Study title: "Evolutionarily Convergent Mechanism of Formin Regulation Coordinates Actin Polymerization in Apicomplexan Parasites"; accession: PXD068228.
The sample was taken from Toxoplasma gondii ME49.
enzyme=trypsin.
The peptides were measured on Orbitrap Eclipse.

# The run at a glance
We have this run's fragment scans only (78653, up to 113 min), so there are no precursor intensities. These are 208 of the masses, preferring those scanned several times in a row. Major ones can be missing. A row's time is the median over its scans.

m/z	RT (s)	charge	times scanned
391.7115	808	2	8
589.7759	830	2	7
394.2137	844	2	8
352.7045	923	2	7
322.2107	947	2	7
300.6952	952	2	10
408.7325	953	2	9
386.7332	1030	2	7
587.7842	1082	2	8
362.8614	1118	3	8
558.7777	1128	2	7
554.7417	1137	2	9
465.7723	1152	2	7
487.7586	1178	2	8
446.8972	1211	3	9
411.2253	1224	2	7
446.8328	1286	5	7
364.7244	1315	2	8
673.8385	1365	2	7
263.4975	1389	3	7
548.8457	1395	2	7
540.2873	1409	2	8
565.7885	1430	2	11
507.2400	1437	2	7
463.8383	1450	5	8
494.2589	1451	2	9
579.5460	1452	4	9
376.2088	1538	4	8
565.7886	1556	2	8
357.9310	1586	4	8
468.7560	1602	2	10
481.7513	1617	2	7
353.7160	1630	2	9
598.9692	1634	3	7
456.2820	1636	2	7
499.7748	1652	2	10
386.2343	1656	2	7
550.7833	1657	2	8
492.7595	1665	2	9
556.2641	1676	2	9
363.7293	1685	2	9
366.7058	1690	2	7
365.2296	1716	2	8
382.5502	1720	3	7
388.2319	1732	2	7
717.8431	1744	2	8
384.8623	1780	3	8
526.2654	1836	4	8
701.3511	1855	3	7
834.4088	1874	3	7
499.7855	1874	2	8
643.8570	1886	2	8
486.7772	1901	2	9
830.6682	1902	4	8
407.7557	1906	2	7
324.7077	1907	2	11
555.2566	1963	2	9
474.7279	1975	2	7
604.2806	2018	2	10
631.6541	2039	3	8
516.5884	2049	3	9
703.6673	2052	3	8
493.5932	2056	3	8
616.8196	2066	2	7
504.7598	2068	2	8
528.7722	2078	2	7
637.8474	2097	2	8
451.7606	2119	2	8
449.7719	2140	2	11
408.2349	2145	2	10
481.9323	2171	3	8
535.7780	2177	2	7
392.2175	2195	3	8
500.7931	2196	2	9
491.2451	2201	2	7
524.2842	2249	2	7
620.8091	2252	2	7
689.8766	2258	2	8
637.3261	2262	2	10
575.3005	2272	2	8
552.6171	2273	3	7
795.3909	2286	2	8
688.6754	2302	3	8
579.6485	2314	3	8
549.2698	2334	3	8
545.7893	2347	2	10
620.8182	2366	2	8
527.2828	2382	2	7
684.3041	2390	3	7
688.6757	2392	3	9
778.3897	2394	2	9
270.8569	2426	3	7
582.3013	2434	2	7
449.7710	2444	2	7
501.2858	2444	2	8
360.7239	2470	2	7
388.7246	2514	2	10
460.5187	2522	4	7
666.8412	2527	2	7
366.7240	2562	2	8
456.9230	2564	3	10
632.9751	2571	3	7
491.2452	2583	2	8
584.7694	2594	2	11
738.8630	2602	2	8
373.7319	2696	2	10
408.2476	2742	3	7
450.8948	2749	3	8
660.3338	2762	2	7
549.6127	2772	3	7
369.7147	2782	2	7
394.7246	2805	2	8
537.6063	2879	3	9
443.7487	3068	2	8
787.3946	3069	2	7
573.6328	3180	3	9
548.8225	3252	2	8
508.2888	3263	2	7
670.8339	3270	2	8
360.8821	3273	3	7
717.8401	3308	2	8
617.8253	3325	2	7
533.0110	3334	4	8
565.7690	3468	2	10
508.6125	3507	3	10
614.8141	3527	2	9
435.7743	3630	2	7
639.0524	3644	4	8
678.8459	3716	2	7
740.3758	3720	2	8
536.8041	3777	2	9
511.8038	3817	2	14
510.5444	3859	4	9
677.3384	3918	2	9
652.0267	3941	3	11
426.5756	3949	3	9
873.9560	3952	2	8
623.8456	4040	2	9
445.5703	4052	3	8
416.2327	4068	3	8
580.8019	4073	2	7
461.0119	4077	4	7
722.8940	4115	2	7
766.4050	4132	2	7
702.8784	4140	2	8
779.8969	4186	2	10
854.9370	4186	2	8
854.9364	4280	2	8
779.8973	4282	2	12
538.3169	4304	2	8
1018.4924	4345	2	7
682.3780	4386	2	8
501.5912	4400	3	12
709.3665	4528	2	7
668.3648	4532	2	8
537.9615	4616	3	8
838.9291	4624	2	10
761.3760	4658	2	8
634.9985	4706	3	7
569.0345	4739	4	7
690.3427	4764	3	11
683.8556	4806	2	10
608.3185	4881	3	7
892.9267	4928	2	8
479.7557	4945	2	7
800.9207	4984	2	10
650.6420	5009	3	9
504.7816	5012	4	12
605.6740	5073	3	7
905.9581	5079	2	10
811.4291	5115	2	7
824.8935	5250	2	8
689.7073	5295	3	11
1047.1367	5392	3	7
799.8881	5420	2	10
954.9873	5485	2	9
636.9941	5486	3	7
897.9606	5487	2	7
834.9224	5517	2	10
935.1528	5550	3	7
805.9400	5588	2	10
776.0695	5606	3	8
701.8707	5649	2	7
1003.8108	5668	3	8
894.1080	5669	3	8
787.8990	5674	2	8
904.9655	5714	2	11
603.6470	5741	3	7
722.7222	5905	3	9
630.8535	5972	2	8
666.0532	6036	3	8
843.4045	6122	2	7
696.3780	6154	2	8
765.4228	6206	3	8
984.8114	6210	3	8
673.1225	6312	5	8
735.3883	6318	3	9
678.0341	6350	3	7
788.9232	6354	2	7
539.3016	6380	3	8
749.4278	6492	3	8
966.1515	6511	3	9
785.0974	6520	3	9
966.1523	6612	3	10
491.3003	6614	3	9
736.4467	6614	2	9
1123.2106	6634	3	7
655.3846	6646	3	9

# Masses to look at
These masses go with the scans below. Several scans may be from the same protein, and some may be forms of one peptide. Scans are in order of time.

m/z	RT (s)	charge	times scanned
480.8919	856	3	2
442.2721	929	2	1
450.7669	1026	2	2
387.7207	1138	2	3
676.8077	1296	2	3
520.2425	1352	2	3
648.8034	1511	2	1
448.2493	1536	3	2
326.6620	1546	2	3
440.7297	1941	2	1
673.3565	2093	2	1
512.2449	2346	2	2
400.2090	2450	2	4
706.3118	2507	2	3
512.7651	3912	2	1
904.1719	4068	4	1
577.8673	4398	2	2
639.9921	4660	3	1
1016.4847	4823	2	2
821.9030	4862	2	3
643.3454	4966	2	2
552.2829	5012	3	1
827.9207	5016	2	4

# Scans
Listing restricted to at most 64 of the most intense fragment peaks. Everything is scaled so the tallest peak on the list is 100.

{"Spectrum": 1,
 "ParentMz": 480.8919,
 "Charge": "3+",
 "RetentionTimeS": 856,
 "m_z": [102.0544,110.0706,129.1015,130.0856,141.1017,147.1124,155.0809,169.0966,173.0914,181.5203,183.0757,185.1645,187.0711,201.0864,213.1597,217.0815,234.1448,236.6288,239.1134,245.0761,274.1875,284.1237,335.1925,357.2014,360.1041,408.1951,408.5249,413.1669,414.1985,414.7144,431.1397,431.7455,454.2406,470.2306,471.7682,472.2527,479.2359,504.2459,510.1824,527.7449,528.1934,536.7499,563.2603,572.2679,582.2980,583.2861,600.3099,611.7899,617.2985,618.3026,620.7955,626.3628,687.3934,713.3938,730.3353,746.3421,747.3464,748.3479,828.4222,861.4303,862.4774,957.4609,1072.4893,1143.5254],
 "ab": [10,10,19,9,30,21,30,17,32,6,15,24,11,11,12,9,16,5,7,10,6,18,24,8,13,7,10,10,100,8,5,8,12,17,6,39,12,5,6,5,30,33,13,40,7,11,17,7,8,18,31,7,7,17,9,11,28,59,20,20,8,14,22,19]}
Proposed peptide: EAPADEDLQHTSK
How sure: secure
From: RNA recognition motif-containing protein (TGME49_291930, A0A125YWS3)
Explained peaks: y11^3 = 414.1985; y10^2 = 572.2679; y4 = 472.2527; y9^2 = 536.7499; a2 = 173.0914; y11^2 = 620.7955; int PADED = 528.1934; int AP-CO = 141.1017; y3 = 335.1925; y9 = 1072.4893; y1 = 147.1124; y7 = 828.4222; y10 = 1143.5254; y1-H2O = 129.1015; int PAD = 284.1237; int AP = 169.0966; y6 = 713.3938; y8-H2O^2 = 470.2306; y5 = 600.3099; y2 = 234.1448; b2-H2O = 183.0757; y8 = 957.4609; int DED = 360.1041; y10-H2O^2 = 563.2603; y8^2 = 479.2359; y4-H2O = 454.2406; int AD = 187.0711; b2 = 201.0864; y5-NH3 = 583.2861; a1 = 102.0544; int DE = 245.0761; H immonium = 110.0706; int PADE = 413.1669; y1-NH3 = 130.0856; int DE-CO = 217.0815; y7^2 = 414.7144; y6^2 = 357.2014; y11-H2O^2 = 611.7899; int HT = 239.1134; y5-H2O = 582.2980; y4^2 = 236.6288; int ADED = 431.1397; y9-H2O^2 = 527.7449

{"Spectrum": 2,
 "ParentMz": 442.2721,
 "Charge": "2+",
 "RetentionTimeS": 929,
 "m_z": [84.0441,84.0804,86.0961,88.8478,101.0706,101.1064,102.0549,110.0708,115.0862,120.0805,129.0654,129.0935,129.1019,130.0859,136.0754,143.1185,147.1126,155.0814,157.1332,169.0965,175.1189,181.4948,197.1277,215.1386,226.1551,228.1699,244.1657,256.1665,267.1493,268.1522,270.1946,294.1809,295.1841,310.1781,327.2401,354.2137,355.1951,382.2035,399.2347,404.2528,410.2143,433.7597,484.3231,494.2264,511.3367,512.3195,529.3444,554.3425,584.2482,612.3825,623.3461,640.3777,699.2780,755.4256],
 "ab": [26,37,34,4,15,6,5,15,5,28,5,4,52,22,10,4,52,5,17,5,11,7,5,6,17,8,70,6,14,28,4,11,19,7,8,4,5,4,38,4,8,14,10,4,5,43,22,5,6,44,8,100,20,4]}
Proposed peptide: KAVAAAQPK
How sure: uncertain
From: RNA recognition motif-containing protein (TGME49_291930, A0A125YWS3), if the peptide is right
Explained peaks: b7 = 640.3777; y2 = 244.1657; y1-H2O = 129.1019; y1 = 147.1126; a7 = 612.3825; b6 = 512.3195; K-NH3 immonium = 84.0804; Q-NH3 immonium = 84.0441; y1-NH3 = 130.0859; y2-H2O = 226.1551; Q immonium = 101.0706; prec-NH3^2 = 433.7597; a6 = 484.3231; b7-NH3 = 623.3461; a1 = 101.1064; y3-NH3 = 355.1951; y3-H2O = 354.2137

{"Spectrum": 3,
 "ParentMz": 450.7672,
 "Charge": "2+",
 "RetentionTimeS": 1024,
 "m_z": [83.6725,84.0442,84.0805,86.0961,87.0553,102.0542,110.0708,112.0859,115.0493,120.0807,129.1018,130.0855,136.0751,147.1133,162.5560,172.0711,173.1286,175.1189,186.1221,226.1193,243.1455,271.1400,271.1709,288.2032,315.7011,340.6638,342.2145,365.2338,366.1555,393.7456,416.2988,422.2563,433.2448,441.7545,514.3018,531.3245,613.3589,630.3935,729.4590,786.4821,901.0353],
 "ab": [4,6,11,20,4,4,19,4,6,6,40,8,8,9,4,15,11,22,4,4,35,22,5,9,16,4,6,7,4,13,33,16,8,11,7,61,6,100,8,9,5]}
Proposed peptide: GGGVVDKLR
How sure: secure
From: RNA recognition motif-containing protein (TGME49_291930, A0A125YWS3)
Explained peaks: y5 = 630.3935; y4 = 531.3245; a4 = 243.1455; y3 = 416.2988; b4 = 271.1400; y1 = 175.1189; L/I immonium = 86.0961; y8^2 = 422.2563; y5^2 = 315.7011; b3 = 172.0711; y7^2 = 393.7456; K-NH3 immonium = 84.0805; y7 = 786.4821; y2 = 288.2032; y6 = 729.4590; y4-NH3 = 514.3018; y6^2 = 365.2338; b2 = 115.0493; R-NH3 immonium = 112.0859; a2 = 87.0553

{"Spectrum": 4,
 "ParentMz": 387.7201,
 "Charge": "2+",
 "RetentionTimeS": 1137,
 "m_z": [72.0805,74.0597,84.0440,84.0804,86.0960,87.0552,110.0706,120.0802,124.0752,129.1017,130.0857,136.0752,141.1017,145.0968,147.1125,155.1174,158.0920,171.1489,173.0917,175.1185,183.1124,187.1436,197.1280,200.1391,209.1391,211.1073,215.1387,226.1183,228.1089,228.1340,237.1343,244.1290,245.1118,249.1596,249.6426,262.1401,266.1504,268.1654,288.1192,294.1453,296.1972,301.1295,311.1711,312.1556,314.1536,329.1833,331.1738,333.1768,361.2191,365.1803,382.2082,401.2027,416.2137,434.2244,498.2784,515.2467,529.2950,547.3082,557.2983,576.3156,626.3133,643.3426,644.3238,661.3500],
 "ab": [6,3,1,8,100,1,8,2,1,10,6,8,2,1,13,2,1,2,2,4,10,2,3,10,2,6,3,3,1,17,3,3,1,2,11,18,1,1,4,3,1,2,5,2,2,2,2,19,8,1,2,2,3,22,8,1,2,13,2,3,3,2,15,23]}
Proposed peptide: INLTADK
How sure: secure
From: RNA recognition motif-containing protein (TGME49_291930, A0A125YWS3)
Explained peaks: L/I immonium = 86.0960; y6 = 661.3500; y4 = 434.2244; y3 = 333.1768; y2 = 262.1401; b2 = 228.1340; y6-NH3 = 644.3238; y5 = 547.3082; y1 = 147.1125; y1-H2O = 129.1017; a2 = 200.1391; K-NH3 immonium = 84.0804; y1-NH3 = 130.0857; b2-NH3 = 211.1073; int NLT-H2O = 311.1711; int TAD = 288.1192; int LT = 215.1387; y2-H2O = 244.1290; int LT-H2O = 197.1280; y4-H2O = 416.2137; T immonium = 74.0597; int TA = 173.0917; int LT-CO = 187.1436; int NLT = 329.1833; int LTAD = 401.2027; y5-H2O = 529.2950; y6-H2O = 643.3426; N immonium = 87.0552; y2-NH3 = 245.1118; int TA-CO = 145.0968

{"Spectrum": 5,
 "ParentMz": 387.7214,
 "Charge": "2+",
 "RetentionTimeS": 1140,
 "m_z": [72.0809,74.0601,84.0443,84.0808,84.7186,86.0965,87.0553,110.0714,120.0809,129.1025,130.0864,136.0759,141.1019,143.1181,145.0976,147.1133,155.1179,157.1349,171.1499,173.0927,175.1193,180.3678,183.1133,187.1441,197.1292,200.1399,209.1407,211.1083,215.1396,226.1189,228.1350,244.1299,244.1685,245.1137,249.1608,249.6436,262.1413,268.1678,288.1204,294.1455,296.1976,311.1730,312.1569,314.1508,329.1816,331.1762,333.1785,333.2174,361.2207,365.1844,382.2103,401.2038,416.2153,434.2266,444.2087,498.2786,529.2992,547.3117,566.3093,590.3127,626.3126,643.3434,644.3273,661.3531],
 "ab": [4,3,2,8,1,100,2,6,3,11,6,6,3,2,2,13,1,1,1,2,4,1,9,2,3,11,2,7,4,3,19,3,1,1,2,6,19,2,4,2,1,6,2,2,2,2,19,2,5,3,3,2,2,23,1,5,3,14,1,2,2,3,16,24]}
Same precursor as scan 4 and at about the same time. Shared peaks include scan 4's b2, y1, y2, y3, y4, y5 and y6.
Proposed peptide: INLTADK
How sure: secure
From: RNA recognition motif-containing protein (TGME49_291930, A0A125YWS3)
Explained peaks: L/I immonium = 86.0965; y6 = 661.3531; y4 = 434.2266; y2 = 262.1413; y3 = 333.1785; b2 = 228.1350; y6-NH3 = 644.3273; y5 = 547.3117; y1 = 147.1133; y1-H2O = 129.1025; a2 = 200.1399; K-NH3 immonium = 84.0808; b2-NH3 = 211.1083; y1-NH3 = 130.0864; int NLT-H2O = 311.1730; int LT = 215.1396; int TAD = 288.1204; y6-H2O = 643.3434; y5-H2O = 529.2992; int LT-H2O = 197.1292; y2-H2O = 244.1299; T immonium = 74.0601; int LT-CO = 187.1441; int NLT = 329.1816; N immonium = 87.0553; int TA-CO = 145.0976; y4-H2O = 416.2153; int LTAD = 401.2038; int TA = 173.0927; y2-NH3 = 245.1137

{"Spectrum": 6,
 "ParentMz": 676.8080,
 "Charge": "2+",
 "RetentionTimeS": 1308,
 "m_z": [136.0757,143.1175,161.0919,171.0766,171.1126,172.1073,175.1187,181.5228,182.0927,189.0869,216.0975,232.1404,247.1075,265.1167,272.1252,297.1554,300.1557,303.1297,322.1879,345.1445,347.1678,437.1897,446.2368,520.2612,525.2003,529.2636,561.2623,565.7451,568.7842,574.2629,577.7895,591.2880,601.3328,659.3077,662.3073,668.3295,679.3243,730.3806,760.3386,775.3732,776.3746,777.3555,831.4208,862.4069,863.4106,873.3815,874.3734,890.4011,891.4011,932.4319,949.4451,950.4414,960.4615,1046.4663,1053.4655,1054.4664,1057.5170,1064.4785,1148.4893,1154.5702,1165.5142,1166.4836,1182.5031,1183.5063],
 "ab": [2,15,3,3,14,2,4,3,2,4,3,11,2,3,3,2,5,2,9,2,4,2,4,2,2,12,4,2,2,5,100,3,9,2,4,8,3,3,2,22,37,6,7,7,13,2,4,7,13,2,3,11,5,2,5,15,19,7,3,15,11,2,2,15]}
Proposed peptide: AVEYNNTDVDGR
How sure: secure
From: RNA recognition motif-containing protein (TGME49_291930, A0A125YWS3)
Explained peaks: a2 = 143.1175; b2 = 171.1126; y2 = 232.1404; y8 = 890.4011; y9 = 1053.4655; b3 = 300.1557; y3 = 347.1678; y5 = 561.2623; y6 = 662.3073; y4 = 446.2368; y1 = 175.1187; Y immonium = 136.0757; y10 = 1182.5031; y8-NH3^2 = 437.1897

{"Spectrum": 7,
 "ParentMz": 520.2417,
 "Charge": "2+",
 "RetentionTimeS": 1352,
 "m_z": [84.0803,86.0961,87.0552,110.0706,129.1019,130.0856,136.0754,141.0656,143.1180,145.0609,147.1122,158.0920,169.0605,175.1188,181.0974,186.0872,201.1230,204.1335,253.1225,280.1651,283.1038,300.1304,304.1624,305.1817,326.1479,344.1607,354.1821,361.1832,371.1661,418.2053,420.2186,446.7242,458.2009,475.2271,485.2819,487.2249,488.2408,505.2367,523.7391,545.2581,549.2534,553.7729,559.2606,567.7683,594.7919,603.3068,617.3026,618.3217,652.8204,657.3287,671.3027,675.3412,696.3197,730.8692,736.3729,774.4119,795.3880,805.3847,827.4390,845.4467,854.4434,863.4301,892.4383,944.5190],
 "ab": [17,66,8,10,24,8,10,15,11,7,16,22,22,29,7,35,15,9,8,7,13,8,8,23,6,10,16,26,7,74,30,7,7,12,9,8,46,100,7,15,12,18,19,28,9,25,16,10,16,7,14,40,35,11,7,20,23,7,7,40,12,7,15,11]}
Proposed peptide: M(ox)PVFEDTGK
How sure: probable
From: RNA recognition motif-containing protein (TGME49_291930, A0A125YWS3)
Explained peaks: prec-CH4SO^2 = 488.2408; y6 = 696.3197; y1-H2O = 129.1019; y3 = 305.1817; y7 = 795.3880; K-NH3 immonium = 84.0803; y1 = 147.1122; y8 = 892.4383; b6-CH4SO = 671.3027; y5 = 549.2534; b3 = 344.1607; y2 = 204.1335; y1-NH3 = 130.0856; y8^2 = 446.7242; b3-CH4SO = 280.1651; b2-CH4SO = 181.0974; b3-H2O = 326.1479

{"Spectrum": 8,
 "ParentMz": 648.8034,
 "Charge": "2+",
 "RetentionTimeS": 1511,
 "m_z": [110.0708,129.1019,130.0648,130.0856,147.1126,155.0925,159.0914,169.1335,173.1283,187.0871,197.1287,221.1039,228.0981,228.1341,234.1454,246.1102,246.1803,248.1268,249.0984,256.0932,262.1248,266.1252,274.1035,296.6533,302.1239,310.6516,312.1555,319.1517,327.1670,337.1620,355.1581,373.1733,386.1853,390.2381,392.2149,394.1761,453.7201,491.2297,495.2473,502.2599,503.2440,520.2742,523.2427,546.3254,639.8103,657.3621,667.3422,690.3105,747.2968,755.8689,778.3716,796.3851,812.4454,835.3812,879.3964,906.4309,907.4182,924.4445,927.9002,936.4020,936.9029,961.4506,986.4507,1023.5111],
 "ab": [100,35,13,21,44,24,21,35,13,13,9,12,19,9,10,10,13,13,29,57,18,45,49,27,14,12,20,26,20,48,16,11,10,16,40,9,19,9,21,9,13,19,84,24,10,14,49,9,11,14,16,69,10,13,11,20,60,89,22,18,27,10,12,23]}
Proposed peptide: DGTVQEFQGTSK
How sure: probable
From: RNA recognition motif-containing protein (TGME49_291930, A0A125YWS3)
Explained peaks: y8 = 924.4445; y7 = 796.3851; y8-NH3 = 907.4182; b3-H2O = 256.0932; y6 = 667.3422; b3 = 274.1035; y1 = 147.1126; y4 = 392.2149; y1-H2O = 129.1019; y9 = 1023.5111; y1-NH3 = 130.0856; y8-H2O = 906.4309; y8-H2O^2 = 453.7201; y5 = 520.2742; y7-H2O = 778.3716; b4-H2O = 355.1581; y5-NH3 = 503.2440; b4 = 373.1733; a3 = 246.1102; y2 = 234.1454; y5-H2O = 502.2599; int VQ = 228.1341
Looks chimeric with: HQAWPVDSC(cam)SEHTNEHQGVGSVK (4+), giving y2 = 246.1803; b2 = 266.1252; b3 = 337.1620; y4 = 390.2381; b4 = 523.2427; y6 = 546.3254

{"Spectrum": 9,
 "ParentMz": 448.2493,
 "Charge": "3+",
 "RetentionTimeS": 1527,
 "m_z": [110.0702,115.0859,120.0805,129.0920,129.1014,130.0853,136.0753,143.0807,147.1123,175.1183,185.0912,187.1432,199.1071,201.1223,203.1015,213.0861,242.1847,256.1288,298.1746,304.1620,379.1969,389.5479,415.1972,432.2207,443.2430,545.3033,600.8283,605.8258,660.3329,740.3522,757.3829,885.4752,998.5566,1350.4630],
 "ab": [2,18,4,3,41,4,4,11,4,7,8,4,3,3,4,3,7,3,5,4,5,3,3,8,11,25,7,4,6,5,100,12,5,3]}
Proposed peptide: AATTLKPDLQER
How sure: secure
From: Micro-fibrillar-associated protein 1 (TGME49_214590, A0A125YVK8)
Explained peaks: y6 = 757.3829; y4 = 545.3033; a2 = 115.0859; y7 = 885.4752; y7^2 = 443.2430; b2 = 143.0807; y3 = 432.2207; int PD-CO = 185.0912; int LK = 242.1847; y1 = 175.1183; y10^2 = 600.8283; y5 = 660.3329; y8 = 998.5566; y6^2 = 379.1969; y6-NH3 = 740.3522; y2 = 304.1620; int TT = 203.1015; int PD = 213.0861; y3-NH3 = 415.1972

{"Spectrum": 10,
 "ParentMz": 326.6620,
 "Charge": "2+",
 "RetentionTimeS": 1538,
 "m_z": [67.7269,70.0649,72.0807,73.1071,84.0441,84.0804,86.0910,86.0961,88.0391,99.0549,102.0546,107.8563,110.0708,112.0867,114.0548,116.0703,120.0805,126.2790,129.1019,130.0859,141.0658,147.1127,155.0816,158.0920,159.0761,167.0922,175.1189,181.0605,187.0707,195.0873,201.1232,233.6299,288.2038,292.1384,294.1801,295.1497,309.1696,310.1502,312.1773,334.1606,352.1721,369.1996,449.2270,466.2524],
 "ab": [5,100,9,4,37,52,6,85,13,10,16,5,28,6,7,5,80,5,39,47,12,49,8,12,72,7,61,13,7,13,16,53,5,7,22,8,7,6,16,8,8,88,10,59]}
Proposed peptide: none found

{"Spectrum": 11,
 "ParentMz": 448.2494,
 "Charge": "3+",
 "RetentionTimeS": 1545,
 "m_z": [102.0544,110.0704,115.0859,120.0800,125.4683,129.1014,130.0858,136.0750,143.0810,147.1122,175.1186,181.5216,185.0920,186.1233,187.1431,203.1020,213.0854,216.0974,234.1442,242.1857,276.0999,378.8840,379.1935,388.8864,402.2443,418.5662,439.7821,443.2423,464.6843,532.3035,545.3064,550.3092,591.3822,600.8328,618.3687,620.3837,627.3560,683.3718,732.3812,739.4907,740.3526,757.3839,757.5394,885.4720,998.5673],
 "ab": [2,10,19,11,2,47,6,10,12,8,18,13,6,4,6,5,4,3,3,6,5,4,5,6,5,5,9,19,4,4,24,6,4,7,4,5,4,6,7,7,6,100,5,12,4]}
The same precursor as scan 9 and at about the same time. Recurring here: scan 9's y1, y4, y6, y6^2, y7, y7^2, y8 and y10^2.
Proposed peptide: AATTLKPDLQER
How sure: secure
From: Micro-fibrillar-associated protein 1 (TGME49_214590, A0A125YVK8)
Explained peaks: y6 = 757.3839; y4 = 545.3064; a2 = 115.0859; y7^2 = 443.2423; y1 = 175.1186; y7 = 885.4720; b2 = 143.0810; y10^2 = 600.8328; int PD-CO = 185.0920; y6-NH3 = 740.3526; y9^2 = 550.3092; int LK = 242.1857; y6^2 = 379.1935; int TT = 203.1020; y8 = 998.5673; int PD = 213.0854; E immonium = 102.0544

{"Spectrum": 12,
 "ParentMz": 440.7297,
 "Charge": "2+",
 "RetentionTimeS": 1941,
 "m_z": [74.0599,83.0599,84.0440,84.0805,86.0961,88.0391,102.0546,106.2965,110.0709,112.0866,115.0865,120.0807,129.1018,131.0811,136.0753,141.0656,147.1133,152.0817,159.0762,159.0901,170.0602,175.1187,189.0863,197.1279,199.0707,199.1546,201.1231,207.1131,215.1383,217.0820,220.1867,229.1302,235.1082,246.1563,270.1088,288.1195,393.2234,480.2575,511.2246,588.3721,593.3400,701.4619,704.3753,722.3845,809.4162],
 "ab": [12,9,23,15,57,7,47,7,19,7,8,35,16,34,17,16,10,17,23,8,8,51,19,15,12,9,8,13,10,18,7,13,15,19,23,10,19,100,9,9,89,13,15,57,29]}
Proposed peptide: ASELSFAR
How sure: secure
From: Golgi SNARE, putative (TGME49_223620, A0A125YTL1)
Explained peaks: y4 = 480.2575; y5 = 593.3400; y6 = 722.3845; L/I immonium = 86.0961; y1 = 175.1187; E immonium = 102.0546; F immonium = 120.0807; a2 = 131.0811; y7 = 809.4162; E-H2O immonium = 84.0440; b2 = 159.0762; b3-H2O = 270.1088; int SE-CO = 189.0863; y3 = 393.2234; y2 = 246.1563; int SE = 217.0820; b2-H2O = 141.0656; int SF = 235.1082; y6-H2O = 704.3753; y2-NH3 = 229.1302; int SF-CO = 207.1131; int SE-H2O = 199.0707; b3 = 288.1195; int LS = 201.1231; R-NH3 immonium = 112.0866

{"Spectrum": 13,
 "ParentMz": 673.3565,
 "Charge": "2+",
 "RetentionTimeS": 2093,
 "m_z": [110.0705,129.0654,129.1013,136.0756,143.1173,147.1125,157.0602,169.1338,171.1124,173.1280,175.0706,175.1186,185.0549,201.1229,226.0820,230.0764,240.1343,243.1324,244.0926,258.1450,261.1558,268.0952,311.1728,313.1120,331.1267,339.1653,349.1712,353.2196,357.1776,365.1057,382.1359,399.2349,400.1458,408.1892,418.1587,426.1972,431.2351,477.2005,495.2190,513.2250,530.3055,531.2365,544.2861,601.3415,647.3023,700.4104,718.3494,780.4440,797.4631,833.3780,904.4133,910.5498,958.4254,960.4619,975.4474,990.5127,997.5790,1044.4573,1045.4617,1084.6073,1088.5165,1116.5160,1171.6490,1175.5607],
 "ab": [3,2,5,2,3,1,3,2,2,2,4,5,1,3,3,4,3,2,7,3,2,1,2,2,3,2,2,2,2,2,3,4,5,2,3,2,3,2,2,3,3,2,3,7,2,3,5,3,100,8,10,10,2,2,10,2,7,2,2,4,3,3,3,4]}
Proposed peptide: SSSSSLPVAVQQR
How sure: secure
From: Golgi SNARE, putative (TGME49_223620, A0A125YTL1)
Explained peaks: y7 = 797.4631; y8 = 910.5498; y9 = 997.5790; y5 = 601.3415; b3-H2O = 244.0926; y1 = 175.1186; y10 = 1084.6073; y7^2 = 399.2349; b2 = 175.0706; y4 = 530.3055; b4-H2O = 331.1267; int VA-CO = 143.1173; y3 = 431.2351; y6 = 700.4104; y7-NH3 = 780.4440; b2-H2O = 157.0602; b5-H2O = 418.1587; y11 = 1171.6490; int SL = 201.1229; int SL-CO = 173.1280; int VA = 171.1124; b6-H2O = 531.2365

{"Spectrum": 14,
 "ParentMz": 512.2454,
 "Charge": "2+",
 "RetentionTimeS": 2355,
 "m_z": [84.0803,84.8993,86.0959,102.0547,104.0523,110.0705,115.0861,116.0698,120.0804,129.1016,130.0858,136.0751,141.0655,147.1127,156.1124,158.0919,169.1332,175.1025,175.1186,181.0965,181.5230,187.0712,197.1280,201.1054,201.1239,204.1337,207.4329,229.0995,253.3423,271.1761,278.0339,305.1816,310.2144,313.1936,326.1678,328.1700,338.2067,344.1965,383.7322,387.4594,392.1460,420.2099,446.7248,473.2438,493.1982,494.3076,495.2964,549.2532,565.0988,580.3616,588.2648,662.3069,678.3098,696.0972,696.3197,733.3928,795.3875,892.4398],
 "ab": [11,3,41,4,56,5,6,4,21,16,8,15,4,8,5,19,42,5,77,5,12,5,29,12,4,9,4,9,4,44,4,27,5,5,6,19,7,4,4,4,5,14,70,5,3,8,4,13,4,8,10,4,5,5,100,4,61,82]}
Compared with scan 7, the neutral mass is about 15.99 Da lighter. Recurring here: that scan's y1, y2, y3, y5, y6, y7, y8 and y8^2. Moved by the same mass: scan 7's b3 to 328.1700.
Proposed peptide: MPVFEDTGK
How sure: secure
From: RNA recognition motif-containing protein (TGME49_291930, A0A125YWS3)
Explained peaks: y6 = 696.3197; y8 = 892.4398; y8^2 = 446.7248; y7 = 795.3875; M immonium = 104.0523; int PV-CO = 169.1332; int PV = 197.1280; y3 = 305.1816; F immonium = 120.0804; b3 = 328.1700; y1-H2O = 129.1016; y4 = 420.2099; y5 = 549.2532; a2 = 201.1054; K-NH3 immonium = 84.0803; int PVFED = 588.2648; y2 = 204.1337; b2 = 229.0995; y1 = 147.1127; y1-NH3 = 130.0858; y6-H2O = 678.3098; int FED = 392.1460; int PVF = 344.1965; E immonium = 102.0547

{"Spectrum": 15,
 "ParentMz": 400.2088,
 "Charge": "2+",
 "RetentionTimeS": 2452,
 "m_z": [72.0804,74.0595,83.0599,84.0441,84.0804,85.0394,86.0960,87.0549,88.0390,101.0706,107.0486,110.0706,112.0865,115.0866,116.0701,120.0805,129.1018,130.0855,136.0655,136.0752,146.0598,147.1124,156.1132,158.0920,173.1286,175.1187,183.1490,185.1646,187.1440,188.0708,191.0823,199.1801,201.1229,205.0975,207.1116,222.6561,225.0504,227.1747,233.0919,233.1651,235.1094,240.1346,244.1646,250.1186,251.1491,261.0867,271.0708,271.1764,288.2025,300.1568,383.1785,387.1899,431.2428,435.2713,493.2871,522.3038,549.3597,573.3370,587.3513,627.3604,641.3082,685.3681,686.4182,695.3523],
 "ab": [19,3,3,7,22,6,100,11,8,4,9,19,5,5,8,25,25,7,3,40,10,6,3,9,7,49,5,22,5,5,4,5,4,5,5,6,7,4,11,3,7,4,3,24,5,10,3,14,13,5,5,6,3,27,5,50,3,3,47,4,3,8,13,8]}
Proposed peptide: unknown

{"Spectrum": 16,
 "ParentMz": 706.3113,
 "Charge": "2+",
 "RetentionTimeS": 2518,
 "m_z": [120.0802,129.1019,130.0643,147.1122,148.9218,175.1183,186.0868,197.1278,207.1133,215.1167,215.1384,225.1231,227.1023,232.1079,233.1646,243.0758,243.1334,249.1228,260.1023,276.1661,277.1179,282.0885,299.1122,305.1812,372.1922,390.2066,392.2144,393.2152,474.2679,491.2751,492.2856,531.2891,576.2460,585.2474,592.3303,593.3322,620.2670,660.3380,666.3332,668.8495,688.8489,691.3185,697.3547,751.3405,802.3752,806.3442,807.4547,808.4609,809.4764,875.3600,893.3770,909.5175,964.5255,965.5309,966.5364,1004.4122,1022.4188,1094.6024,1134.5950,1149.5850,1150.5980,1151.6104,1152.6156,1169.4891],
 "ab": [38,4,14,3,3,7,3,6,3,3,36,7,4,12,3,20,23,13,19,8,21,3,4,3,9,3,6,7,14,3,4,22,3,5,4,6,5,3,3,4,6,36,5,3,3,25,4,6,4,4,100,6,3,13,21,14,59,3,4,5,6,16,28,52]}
Proposed peptide: ELFESDC(cam)GPTTR
How sure: secure
From: RNA recognition motif-containing protein (TGME49_291930, A0A125YWS3)
Explained peaks: y8 = 893.3770; y9 = 1022.4188; y10 = 1169.4891; F immonium = 120.0802; y6 = 691.3185; a2 = 215.1384; y7 = 806.3442; b2 = 243.1334; y5 = 531.2891; int FE = 277.1179; y4 = 474.2679; y9-H2O = 1004.4122; int FE-CO = 249.1228; b3-H2O = 372.1922; y2 = 276.1661; y1 = 175.1183; b2-H2O = 225.1231; y10^2 = 585.2474; y8-H2O = 875.3600; y10-H2O^2 = 576.2460

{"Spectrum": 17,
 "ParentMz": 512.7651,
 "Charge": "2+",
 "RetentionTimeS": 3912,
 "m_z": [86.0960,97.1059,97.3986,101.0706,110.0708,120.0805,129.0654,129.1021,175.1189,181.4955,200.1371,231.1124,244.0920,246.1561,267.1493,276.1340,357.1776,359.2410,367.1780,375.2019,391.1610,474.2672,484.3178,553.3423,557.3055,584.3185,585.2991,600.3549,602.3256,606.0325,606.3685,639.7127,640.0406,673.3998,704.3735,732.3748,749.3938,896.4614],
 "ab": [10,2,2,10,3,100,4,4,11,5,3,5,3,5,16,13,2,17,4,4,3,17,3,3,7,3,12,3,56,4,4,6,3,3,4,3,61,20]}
Proposed peptide: GAFFQDLAR
How sure: secure
From: Micro-fibrillar-associated protein 1 (TGME49_214590, A0A125YVK8)
Explained peaks: F immonium = 120.0805; y6 = 749.3938; y5 = 602.3256; y7 = 896.4614; y4 = 474.2672; y3 = 359.2410; b3 = 276.1340; y5-NH3 = 585.2991; y1 = 175.1189; L/I immonium = 86.0960; a2 = 101.0706; y2 = 246.1561; y6^2 = 375.2019; b2 = 129.0654; y5-H2O = 584.3185; int FQD = 391.1610; int QD = 244.0920; int QDL = 357.1776

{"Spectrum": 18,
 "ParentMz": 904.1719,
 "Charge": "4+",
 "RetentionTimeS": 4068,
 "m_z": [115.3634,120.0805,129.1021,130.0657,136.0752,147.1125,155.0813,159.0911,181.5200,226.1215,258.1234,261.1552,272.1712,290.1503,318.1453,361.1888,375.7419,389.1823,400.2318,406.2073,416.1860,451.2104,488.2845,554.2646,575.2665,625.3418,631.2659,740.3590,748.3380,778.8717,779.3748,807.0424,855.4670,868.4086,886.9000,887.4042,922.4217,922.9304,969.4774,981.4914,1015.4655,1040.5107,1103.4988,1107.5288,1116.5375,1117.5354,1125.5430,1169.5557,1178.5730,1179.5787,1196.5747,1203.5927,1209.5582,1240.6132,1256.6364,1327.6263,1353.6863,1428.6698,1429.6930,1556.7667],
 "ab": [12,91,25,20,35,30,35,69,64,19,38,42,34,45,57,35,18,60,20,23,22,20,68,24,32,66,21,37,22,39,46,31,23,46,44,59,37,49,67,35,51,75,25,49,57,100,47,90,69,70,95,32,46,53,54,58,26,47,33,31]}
Proposed peptide: AAFQGAGHQLGSAPGYAWASEGATSAEASEQHGGLGGK
How sure: secure
From: Folate receptor-like domain-containing protein (TGME49_223800, S8EU16)
Explained peaks: b13 = 1196.5747; F immonium = 120.0805; y12 = 1169.5557; y11 = 1040.5107; b13-H2O iso1 = 1179.5787; W immonium = 159.0911; b13-H2O = 1178.5730; y6 = 488.2845; y10 = 969.4774; y7 = 625.3418; int APGY = 389.1823; y19^2 iso1 = 887.4042; y14 = 1327.6263; int PGY = 318.1453; y21^2 = 1015.4655; b12-H2O = 1107.5288; y20^2 iso1 = 922.9304; y15 = 1428.6698; b12 = 1125.5430; y17^2 iso1 = 779.3748; y25^2 = 1209.5582; b9 = 868.4086; b3 = 290.1503; y19^2 = 886.9000; y3 = 261.1552; y17^2 = 778.8717; int AW = 258.1234; b8 = 740.3590; y20^2 = 922.4217; Y immonium = 136.0752; b10 = 981.4914; int PG = 155.0813; y1 = 147.1125; y1-H2O = 129.1021; b12-H2O^2 = 554.2646

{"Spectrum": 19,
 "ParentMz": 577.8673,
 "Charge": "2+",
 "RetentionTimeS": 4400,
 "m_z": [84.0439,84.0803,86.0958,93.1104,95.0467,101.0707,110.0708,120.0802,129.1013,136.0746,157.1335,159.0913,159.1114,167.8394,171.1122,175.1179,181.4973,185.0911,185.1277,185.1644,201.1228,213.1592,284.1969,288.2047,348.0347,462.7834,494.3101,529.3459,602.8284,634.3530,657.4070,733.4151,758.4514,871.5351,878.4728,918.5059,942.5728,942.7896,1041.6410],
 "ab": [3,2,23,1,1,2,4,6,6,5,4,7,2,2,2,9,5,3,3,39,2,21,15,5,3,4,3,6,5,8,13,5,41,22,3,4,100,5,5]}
Proposed peptide: LVALTQQLLR
How sure: secure
From: Golgi SNARE, putative (TGME49_223620, A0A125YTL1)
Explained peaks: y8 = 942.5728; y6 = 758.4514; a2 = 185.1644; L/I immonium = 86.0958; y7 = 871.5351; b2 = 213.1592; b3 = 284.1969; y5 = 657.4070; y1 = 175.1179; y4 = 529.3459; y9 = 1041.6410; y2 = 288.2047; int AL-CO = 157.1335; y8-H2O^2 = 462.7834; int AL = 185.1277; Q-NH3 immonium = 84.0439; int VA = 171.1122; Q immonium = 101.0707

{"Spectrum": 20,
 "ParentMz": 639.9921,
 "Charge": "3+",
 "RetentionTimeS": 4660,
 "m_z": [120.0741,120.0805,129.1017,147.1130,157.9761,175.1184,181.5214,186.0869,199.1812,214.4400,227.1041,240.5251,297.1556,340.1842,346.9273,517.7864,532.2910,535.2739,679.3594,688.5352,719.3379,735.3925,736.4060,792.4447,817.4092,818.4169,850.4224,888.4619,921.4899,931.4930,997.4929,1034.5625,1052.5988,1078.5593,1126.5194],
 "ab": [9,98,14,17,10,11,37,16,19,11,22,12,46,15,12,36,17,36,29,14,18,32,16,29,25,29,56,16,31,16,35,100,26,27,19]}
Proposed peptide: FKGQAFIEFDSIESATK
How sure: secure
From: RNA recognition motif-containing protein (TGME49_291930, A0A125YWS3)
Explained peaks: F immonium = 120.0805; y8 = 850.4224; y5 = 535.2739; y9 = 997.4929; y7 = 735.3925; b8 = 921.4899; b7 = 792.4447; b6 = 679.3594; y10 = 1126.5194; y1 = 147.1130; b5 = 532.2910; int GQ = 186.0869; b6^2 = 340.1842; y1-H2O = 129.1017

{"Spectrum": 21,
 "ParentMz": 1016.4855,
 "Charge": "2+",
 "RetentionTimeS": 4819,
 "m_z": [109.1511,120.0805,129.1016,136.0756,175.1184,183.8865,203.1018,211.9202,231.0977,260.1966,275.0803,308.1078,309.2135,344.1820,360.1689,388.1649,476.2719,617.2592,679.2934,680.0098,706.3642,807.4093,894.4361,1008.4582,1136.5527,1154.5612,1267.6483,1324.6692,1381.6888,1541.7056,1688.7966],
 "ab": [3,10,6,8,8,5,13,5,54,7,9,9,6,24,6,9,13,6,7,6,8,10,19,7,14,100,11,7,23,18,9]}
Proposed peptide: TEIFC(cam)GGLPYSTTESELK
How sure: secure
From: RNA recognition motif-containing protein (TGME49_291930, A0A125YWS3)
Explained peaks: y10 = 1154.5612; b2 = 231.0977; b3 = 344.1820; y13 = 1381.6888; y8 = 894.4361; y14 = 1541.7056; y10-H2O = 1136.5527; a2 = 203.1018; y4 = 476.2719; y11 = 1267.6483; F immonium = 120.0805; y7 = 807.4093; int C(cam)GG = 275.0803; y15 = 1688.7966; int FC(cam) = 308.1078; int C(cam)GGL = 388.1649; Y immonium = 136.0756; y6 = 706.3642; y12 = 1324.6692; y2 = 260.1966; int PYSTTE = 679.2934; y1-H2O = 129.1016

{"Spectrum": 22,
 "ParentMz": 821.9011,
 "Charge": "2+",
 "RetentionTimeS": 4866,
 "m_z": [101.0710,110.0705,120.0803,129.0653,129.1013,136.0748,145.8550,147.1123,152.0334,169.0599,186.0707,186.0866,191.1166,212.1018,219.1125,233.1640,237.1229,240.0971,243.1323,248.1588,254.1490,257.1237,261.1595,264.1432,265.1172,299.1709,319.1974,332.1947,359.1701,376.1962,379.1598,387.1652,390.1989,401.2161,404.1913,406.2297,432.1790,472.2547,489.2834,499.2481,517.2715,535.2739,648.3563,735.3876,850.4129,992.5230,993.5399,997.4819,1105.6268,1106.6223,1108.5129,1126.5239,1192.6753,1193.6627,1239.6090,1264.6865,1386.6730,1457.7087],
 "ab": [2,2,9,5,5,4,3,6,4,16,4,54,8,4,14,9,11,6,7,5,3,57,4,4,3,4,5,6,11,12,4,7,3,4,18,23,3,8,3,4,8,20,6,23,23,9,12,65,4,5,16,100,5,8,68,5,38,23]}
Compared with scan 20, this peptide measures about 275.17 Da lighter. Recurring here: scan 20's y1, y5, y7, y8, y9 and y10. Moved by the same mass: scan 20's b5 to 257.1237 (b3 here), b6 to 404.1913 (b4 here), b7 to 517.2715 (b5 here).
Proposed peptide: GQAFIEFDSIESATK
How sure: secure
From: RNA recognition motif-containing protein (TGME49_291930, A0A125YWS3)
Explained peaks: y10 = 1126.5239; y11 = 1239.6090; y9 = 997.4819; b3 = 257.1237; b2 = 186.0866; y12 = 1386.6730; y4 = 406.2297; y13 = 1457.7087; y8 = 850.4129; y7 = 735.3876; y5 = 535.2739; b4 = 404.1913; b2-NH3 = 169.0599; int AF = 219.1125; a4 = 376.1962; int FI-CO = 233.1640; F immonium = 120.0803; b5 = 517.2715; int AF-CO = 191.1166; b4-NH3 = 387.1652; int IE = 243.1323; y6 = 648.3563; int AFI = 332.1947; b3-NH3 = 240.0971; y1 = 147.1123; y1-H2O = 129.1013; y3 = 319.1974; y2 = 248.1588; int FI = 261.1595; y9^2 = 499.2481; int FIE = 390.1989; a5 = 489.2834; Q immonium = 101.0710

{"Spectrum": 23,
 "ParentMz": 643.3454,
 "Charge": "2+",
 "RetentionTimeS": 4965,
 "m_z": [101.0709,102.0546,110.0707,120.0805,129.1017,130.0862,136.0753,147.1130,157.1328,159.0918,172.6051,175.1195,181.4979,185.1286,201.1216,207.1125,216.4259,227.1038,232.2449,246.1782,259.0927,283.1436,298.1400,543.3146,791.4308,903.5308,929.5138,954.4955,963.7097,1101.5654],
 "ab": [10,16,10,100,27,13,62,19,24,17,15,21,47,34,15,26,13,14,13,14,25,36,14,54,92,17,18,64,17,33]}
Proposed peptide: LAFYFTPEAVK
How sure: secure
From: Folate receptor-like domain-containing protein (TGME49_223800, S8EU16)
Explained peaks: F immonium = 120.0805; y7 = 791.4308; y8 = 954.4955; Y immonium = 136.0753; y5 = 543.3146; b2 = 185.1286; y9 = 1101.5654; y1-H2O = 129.1017; a2 = 157.1328; y1 = 147.1130; E immonium = 102.0546; int PEA = 298.1400; y2 = 246.1782; int PE = 227.1038; y1-NH3 = 130.0862

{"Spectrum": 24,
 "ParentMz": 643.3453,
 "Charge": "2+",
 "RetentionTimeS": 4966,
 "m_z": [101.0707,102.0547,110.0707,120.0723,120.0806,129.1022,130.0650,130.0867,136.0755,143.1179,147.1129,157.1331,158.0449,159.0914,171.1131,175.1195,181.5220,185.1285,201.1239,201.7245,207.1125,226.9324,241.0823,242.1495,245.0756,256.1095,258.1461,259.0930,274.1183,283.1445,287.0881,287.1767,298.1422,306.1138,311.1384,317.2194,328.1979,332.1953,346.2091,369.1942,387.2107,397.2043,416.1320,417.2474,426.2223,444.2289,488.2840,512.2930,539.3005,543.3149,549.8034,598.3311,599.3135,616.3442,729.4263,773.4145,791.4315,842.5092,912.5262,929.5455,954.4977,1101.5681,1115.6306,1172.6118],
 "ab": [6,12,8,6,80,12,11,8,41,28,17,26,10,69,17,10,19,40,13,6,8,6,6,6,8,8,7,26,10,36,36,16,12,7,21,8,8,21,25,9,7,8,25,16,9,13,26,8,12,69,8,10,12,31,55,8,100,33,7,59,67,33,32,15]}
The same precursor as scan 23 and at about the same time. Shared peaks include that scan's b2, y1, y5, y7, y8 and y9.
Proposed peptide: LAFYFTPEAVK
How sure: secure
From: Folate receptor-like domain-containing protein (TGME49_223800, S8EU16)
Explained peaks: y7 = 791.4315; F immonium = 120.0806; y5 = 543.3149; y8 = 954.4977; Y immonium = 136.0755; b2 = 185.1285; y9 = 1101.5681; a2 = 157.1331; b3 = 332.1953; y1 = 147.1129; y10 = 1172.6118; y1-H2O = 129.1022; E immonium = 102.0547; int PEA = 298.1422; y7-H2O = 773.4145; y3 = 317.2194; y1-NH3 = 130.0867; y7-H2O^2 = 387.2107

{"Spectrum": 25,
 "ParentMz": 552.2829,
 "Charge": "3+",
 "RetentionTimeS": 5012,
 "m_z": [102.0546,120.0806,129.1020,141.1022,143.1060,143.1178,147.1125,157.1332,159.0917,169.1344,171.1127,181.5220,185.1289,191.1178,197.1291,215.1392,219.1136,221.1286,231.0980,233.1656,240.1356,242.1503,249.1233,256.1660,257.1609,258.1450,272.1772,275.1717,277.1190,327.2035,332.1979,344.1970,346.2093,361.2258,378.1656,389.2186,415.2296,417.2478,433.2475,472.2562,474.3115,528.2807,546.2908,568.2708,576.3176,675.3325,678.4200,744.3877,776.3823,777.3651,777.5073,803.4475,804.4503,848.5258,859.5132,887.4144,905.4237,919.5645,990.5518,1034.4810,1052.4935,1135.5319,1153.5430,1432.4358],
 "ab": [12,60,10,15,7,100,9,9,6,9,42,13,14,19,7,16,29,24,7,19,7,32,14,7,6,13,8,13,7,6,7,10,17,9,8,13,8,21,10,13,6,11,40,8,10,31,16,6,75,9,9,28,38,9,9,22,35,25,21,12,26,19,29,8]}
Proposed peptide: GIAFITFETEEAAQK
How sure: secure
From: RNA recognition motif-containing protein (TGME49_291930, A0A125YWS3)
Explained peaks: a2 = 143.1178; y7 = 776.3823; F immonium = 120.0806; b2 = 171.1127; y5 = 546.2908; y8 = 905.4237; b3 = 242.1503; y6 = 675.3325; int AF = 219.1136; y10 = 1153.5430; y9 = 1052.4935; int TF-CO = 221.1286; y8-H2O = 887.4144; y4 = 417.2478; y10-H2O = 1135.5319; int AF-CO = 191.1178; y3 = 346.2093; int IT = 215.1392; int TF = 249.1233; int IA = 185.1289; y2 = 275.1717; b4 = 389.2186; y2-NH3 = 258.1450; y9-H2O = 1034.4810; E immonium = 102.0546; y5-H2O = 528.2807; int AFIT = 433.2475; y1-H2O = 129.1020; a4 = 361.2258; y1 = 147.1125; int IA-CO = 157.1332; y10-H2O^2 = 568.2708; int TFE = 378.1656; int ET = 231.0980; int IT-H2O = 197.1291; int IAF = 332.1979; int FE = 277.1190; y2-H2O = 257.1609

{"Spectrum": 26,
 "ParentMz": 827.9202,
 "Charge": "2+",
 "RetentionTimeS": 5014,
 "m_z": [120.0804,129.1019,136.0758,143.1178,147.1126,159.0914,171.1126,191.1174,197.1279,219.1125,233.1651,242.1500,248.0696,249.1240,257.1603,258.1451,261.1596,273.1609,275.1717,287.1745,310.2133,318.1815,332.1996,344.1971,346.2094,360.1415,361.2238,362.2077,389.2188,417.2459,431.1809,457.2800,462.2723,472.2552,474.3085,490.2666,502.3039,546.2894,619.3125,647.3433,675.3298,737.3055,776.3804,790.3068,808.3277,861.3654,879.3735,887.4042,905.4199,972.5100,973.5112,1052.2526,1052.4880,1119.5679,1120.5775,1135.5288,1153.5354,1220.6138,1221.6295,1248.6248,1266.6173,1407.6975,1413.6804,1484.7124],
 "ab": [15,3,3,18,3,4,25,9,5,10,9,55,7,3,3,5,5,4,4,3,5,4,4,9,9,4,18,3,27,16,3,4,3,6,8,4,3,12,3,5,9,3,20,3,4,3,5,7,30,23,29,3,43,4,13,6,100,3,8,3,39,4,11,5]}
The same neutral mass as scan 25, at another charge and at about the same time. The peaks in common include scan 25's y3, y4, y5, y6, y7, y8, y9 and y10.
Proposed peptide: GIAFITFETEEAAQK
How sure: secure
From: RNA recognition motif-containing protein (TGME49_291930, A0A125YWS3)
Explained peaks: y10 = 1153.5354; b3 = 242.1500; y9 = 1052.4880; y11 = 1266.6173; y8 = 905.4199; b4 = 389.2188; b2 = 171.1126; y7 = 776.3804; a2 = 143.1178; a4 = 361.2238; y4 = 417.2459; F immonium = 120.0804; y5 = 546.2894; y12 = 1413.6804; int AF = 219.1125; int FIT-H2O = 344.1971; y3 = 346.2094; int AF-CO = 191.1174; y6 = 675.3298; int FI-CO = 233.1651; a5 = 474.3085; y8-H2O = 887.4042; y10-H2O = 1135.5288; y2-NH3 = 258.1451; y13 = 1484.7124; int FI = 261.1596; int ETE = 360.1415; y2 = 275.1717; int TF = 249.1240; y11-H2O = 1248.6248; y1 = 147.1126; y2-H2O = 257.1603; y1-H2O = 129.1019; b5 = 502.3039; int FIT = 362.2077

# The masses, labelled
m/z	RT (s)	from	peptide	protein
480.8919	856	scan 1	EAPADEDLQHTSK	RNA recognition motif-containing protein (A0A125YWS3)
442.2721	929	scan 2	KAVAAAQPK (uncertain)	RNA recognition motif-containing protein (A0A125YWS3), if the peptide is right
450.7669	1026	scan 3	GGGVVDKLR	RNA recognition motif-containing protein (A0A125YWS3)
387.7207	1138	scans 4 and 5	INLTADK	RNA recognition motif-containing protein (A0A125YWS3)
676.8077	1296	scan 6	AVEYNNTDVDGR	RNA recognition motif-containing protein (A0A125YWS3)
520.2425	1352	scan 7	M(ox)PVFEDTGK	RNA recognition motif-containing protein (A0A125YWS3)
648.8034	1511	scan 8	DGTVQEFQGTSK	RNA recognition motif-containing protein (A0A125YWS3)
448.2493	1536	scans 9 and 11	AATTLKPDLQER	Micro-fibrillar-associated protein 1 (A0A125YVK8)
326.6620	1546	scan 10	unknown	-
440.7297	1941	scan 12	ASELSFAR	Golgi SNARE, putative (A0A125YTL1)
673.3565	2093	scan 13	SSSSSLPVAVQQR	Golgi SNARE, putative (A0A125YTL1)
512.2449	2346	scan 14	MPVFEDTGK	RNA recognition motif-containing protein (A0A125YWS3)
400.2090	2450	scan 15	unknown	-
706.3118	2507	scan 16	ELFESDC(cam)GPTTR	RNA recognition motif-containing protein (A0A125YWS3)
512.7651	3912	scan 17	GAFFQDLAR	Micro-fibrillar-associated protein 1 (A0A125YVK8)
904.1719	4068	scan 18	AAFQGAGHQLGSAPGYAWASEGATSAEASEQHGGLGGK	Folate receptor-like domain-containing protein (S8EU16)
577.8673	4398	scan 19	LVALTQQLLR	Golgi SNARE, putative (A0A125YTL1)
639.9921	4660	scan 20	FKGQAFIEFDSIESATK	RNA recognition motif-containing protein (A0A125YWS3)
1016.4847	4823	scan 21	TEIFC(cam)GGLPYSTTESELK	RNA recognition motif-containing protein (A0A125YWS3)
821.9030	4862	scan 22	GQAFIEFDSIESATK	RNA recognition motif-containing protein (A0A125YWS3)
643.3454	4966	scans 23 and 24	LAFYFTPEAVK	Folate receptor-like domain-containing protein (S8EU16)
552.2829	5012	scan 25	GIAFITFETEEAAQK	RNA recognition motif-containing protein (A0A125YWS3)
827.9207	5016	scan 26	GIAFITFETEEAAQK	RNA recognition motif-containing protein (A0A125YWS3)

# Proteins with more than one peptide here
- Scans 1, 3, 4, 5, 6, 7, 8, 14, 16, 20, 21, 22, 25 and 26: 11 peptides of RNA recognition motif-containing protein (TGME49_291930, A0A125YWS3). These scans cover residues 408-420, 435-473, 481-495, 511-517, 589-626 and 687-698 of its 705 residues. Scan 2 may belong here too.
- Scans 9, 11 and 17: 2 peptides of Micro-fibrillar-associated protein 1 (TGME49_214590, A0A125YVK8). These scans cover residues 79-90 and 339-347 of its 438 residues.
- Scans 12, 13 and 19: 3 peptides of Golgi SNARE, putative (TGME49_223620, A0A125YTL1). These scans cover residues 52-74 and 151-158 of its 264 residues.
- Scans 18, 23 and 24: 2 peptides of Folate receptor-like domain-containing protein (TGME49_223800, S8EU16). These scans cover residues 195-205 and 405-442 of its 526 residues.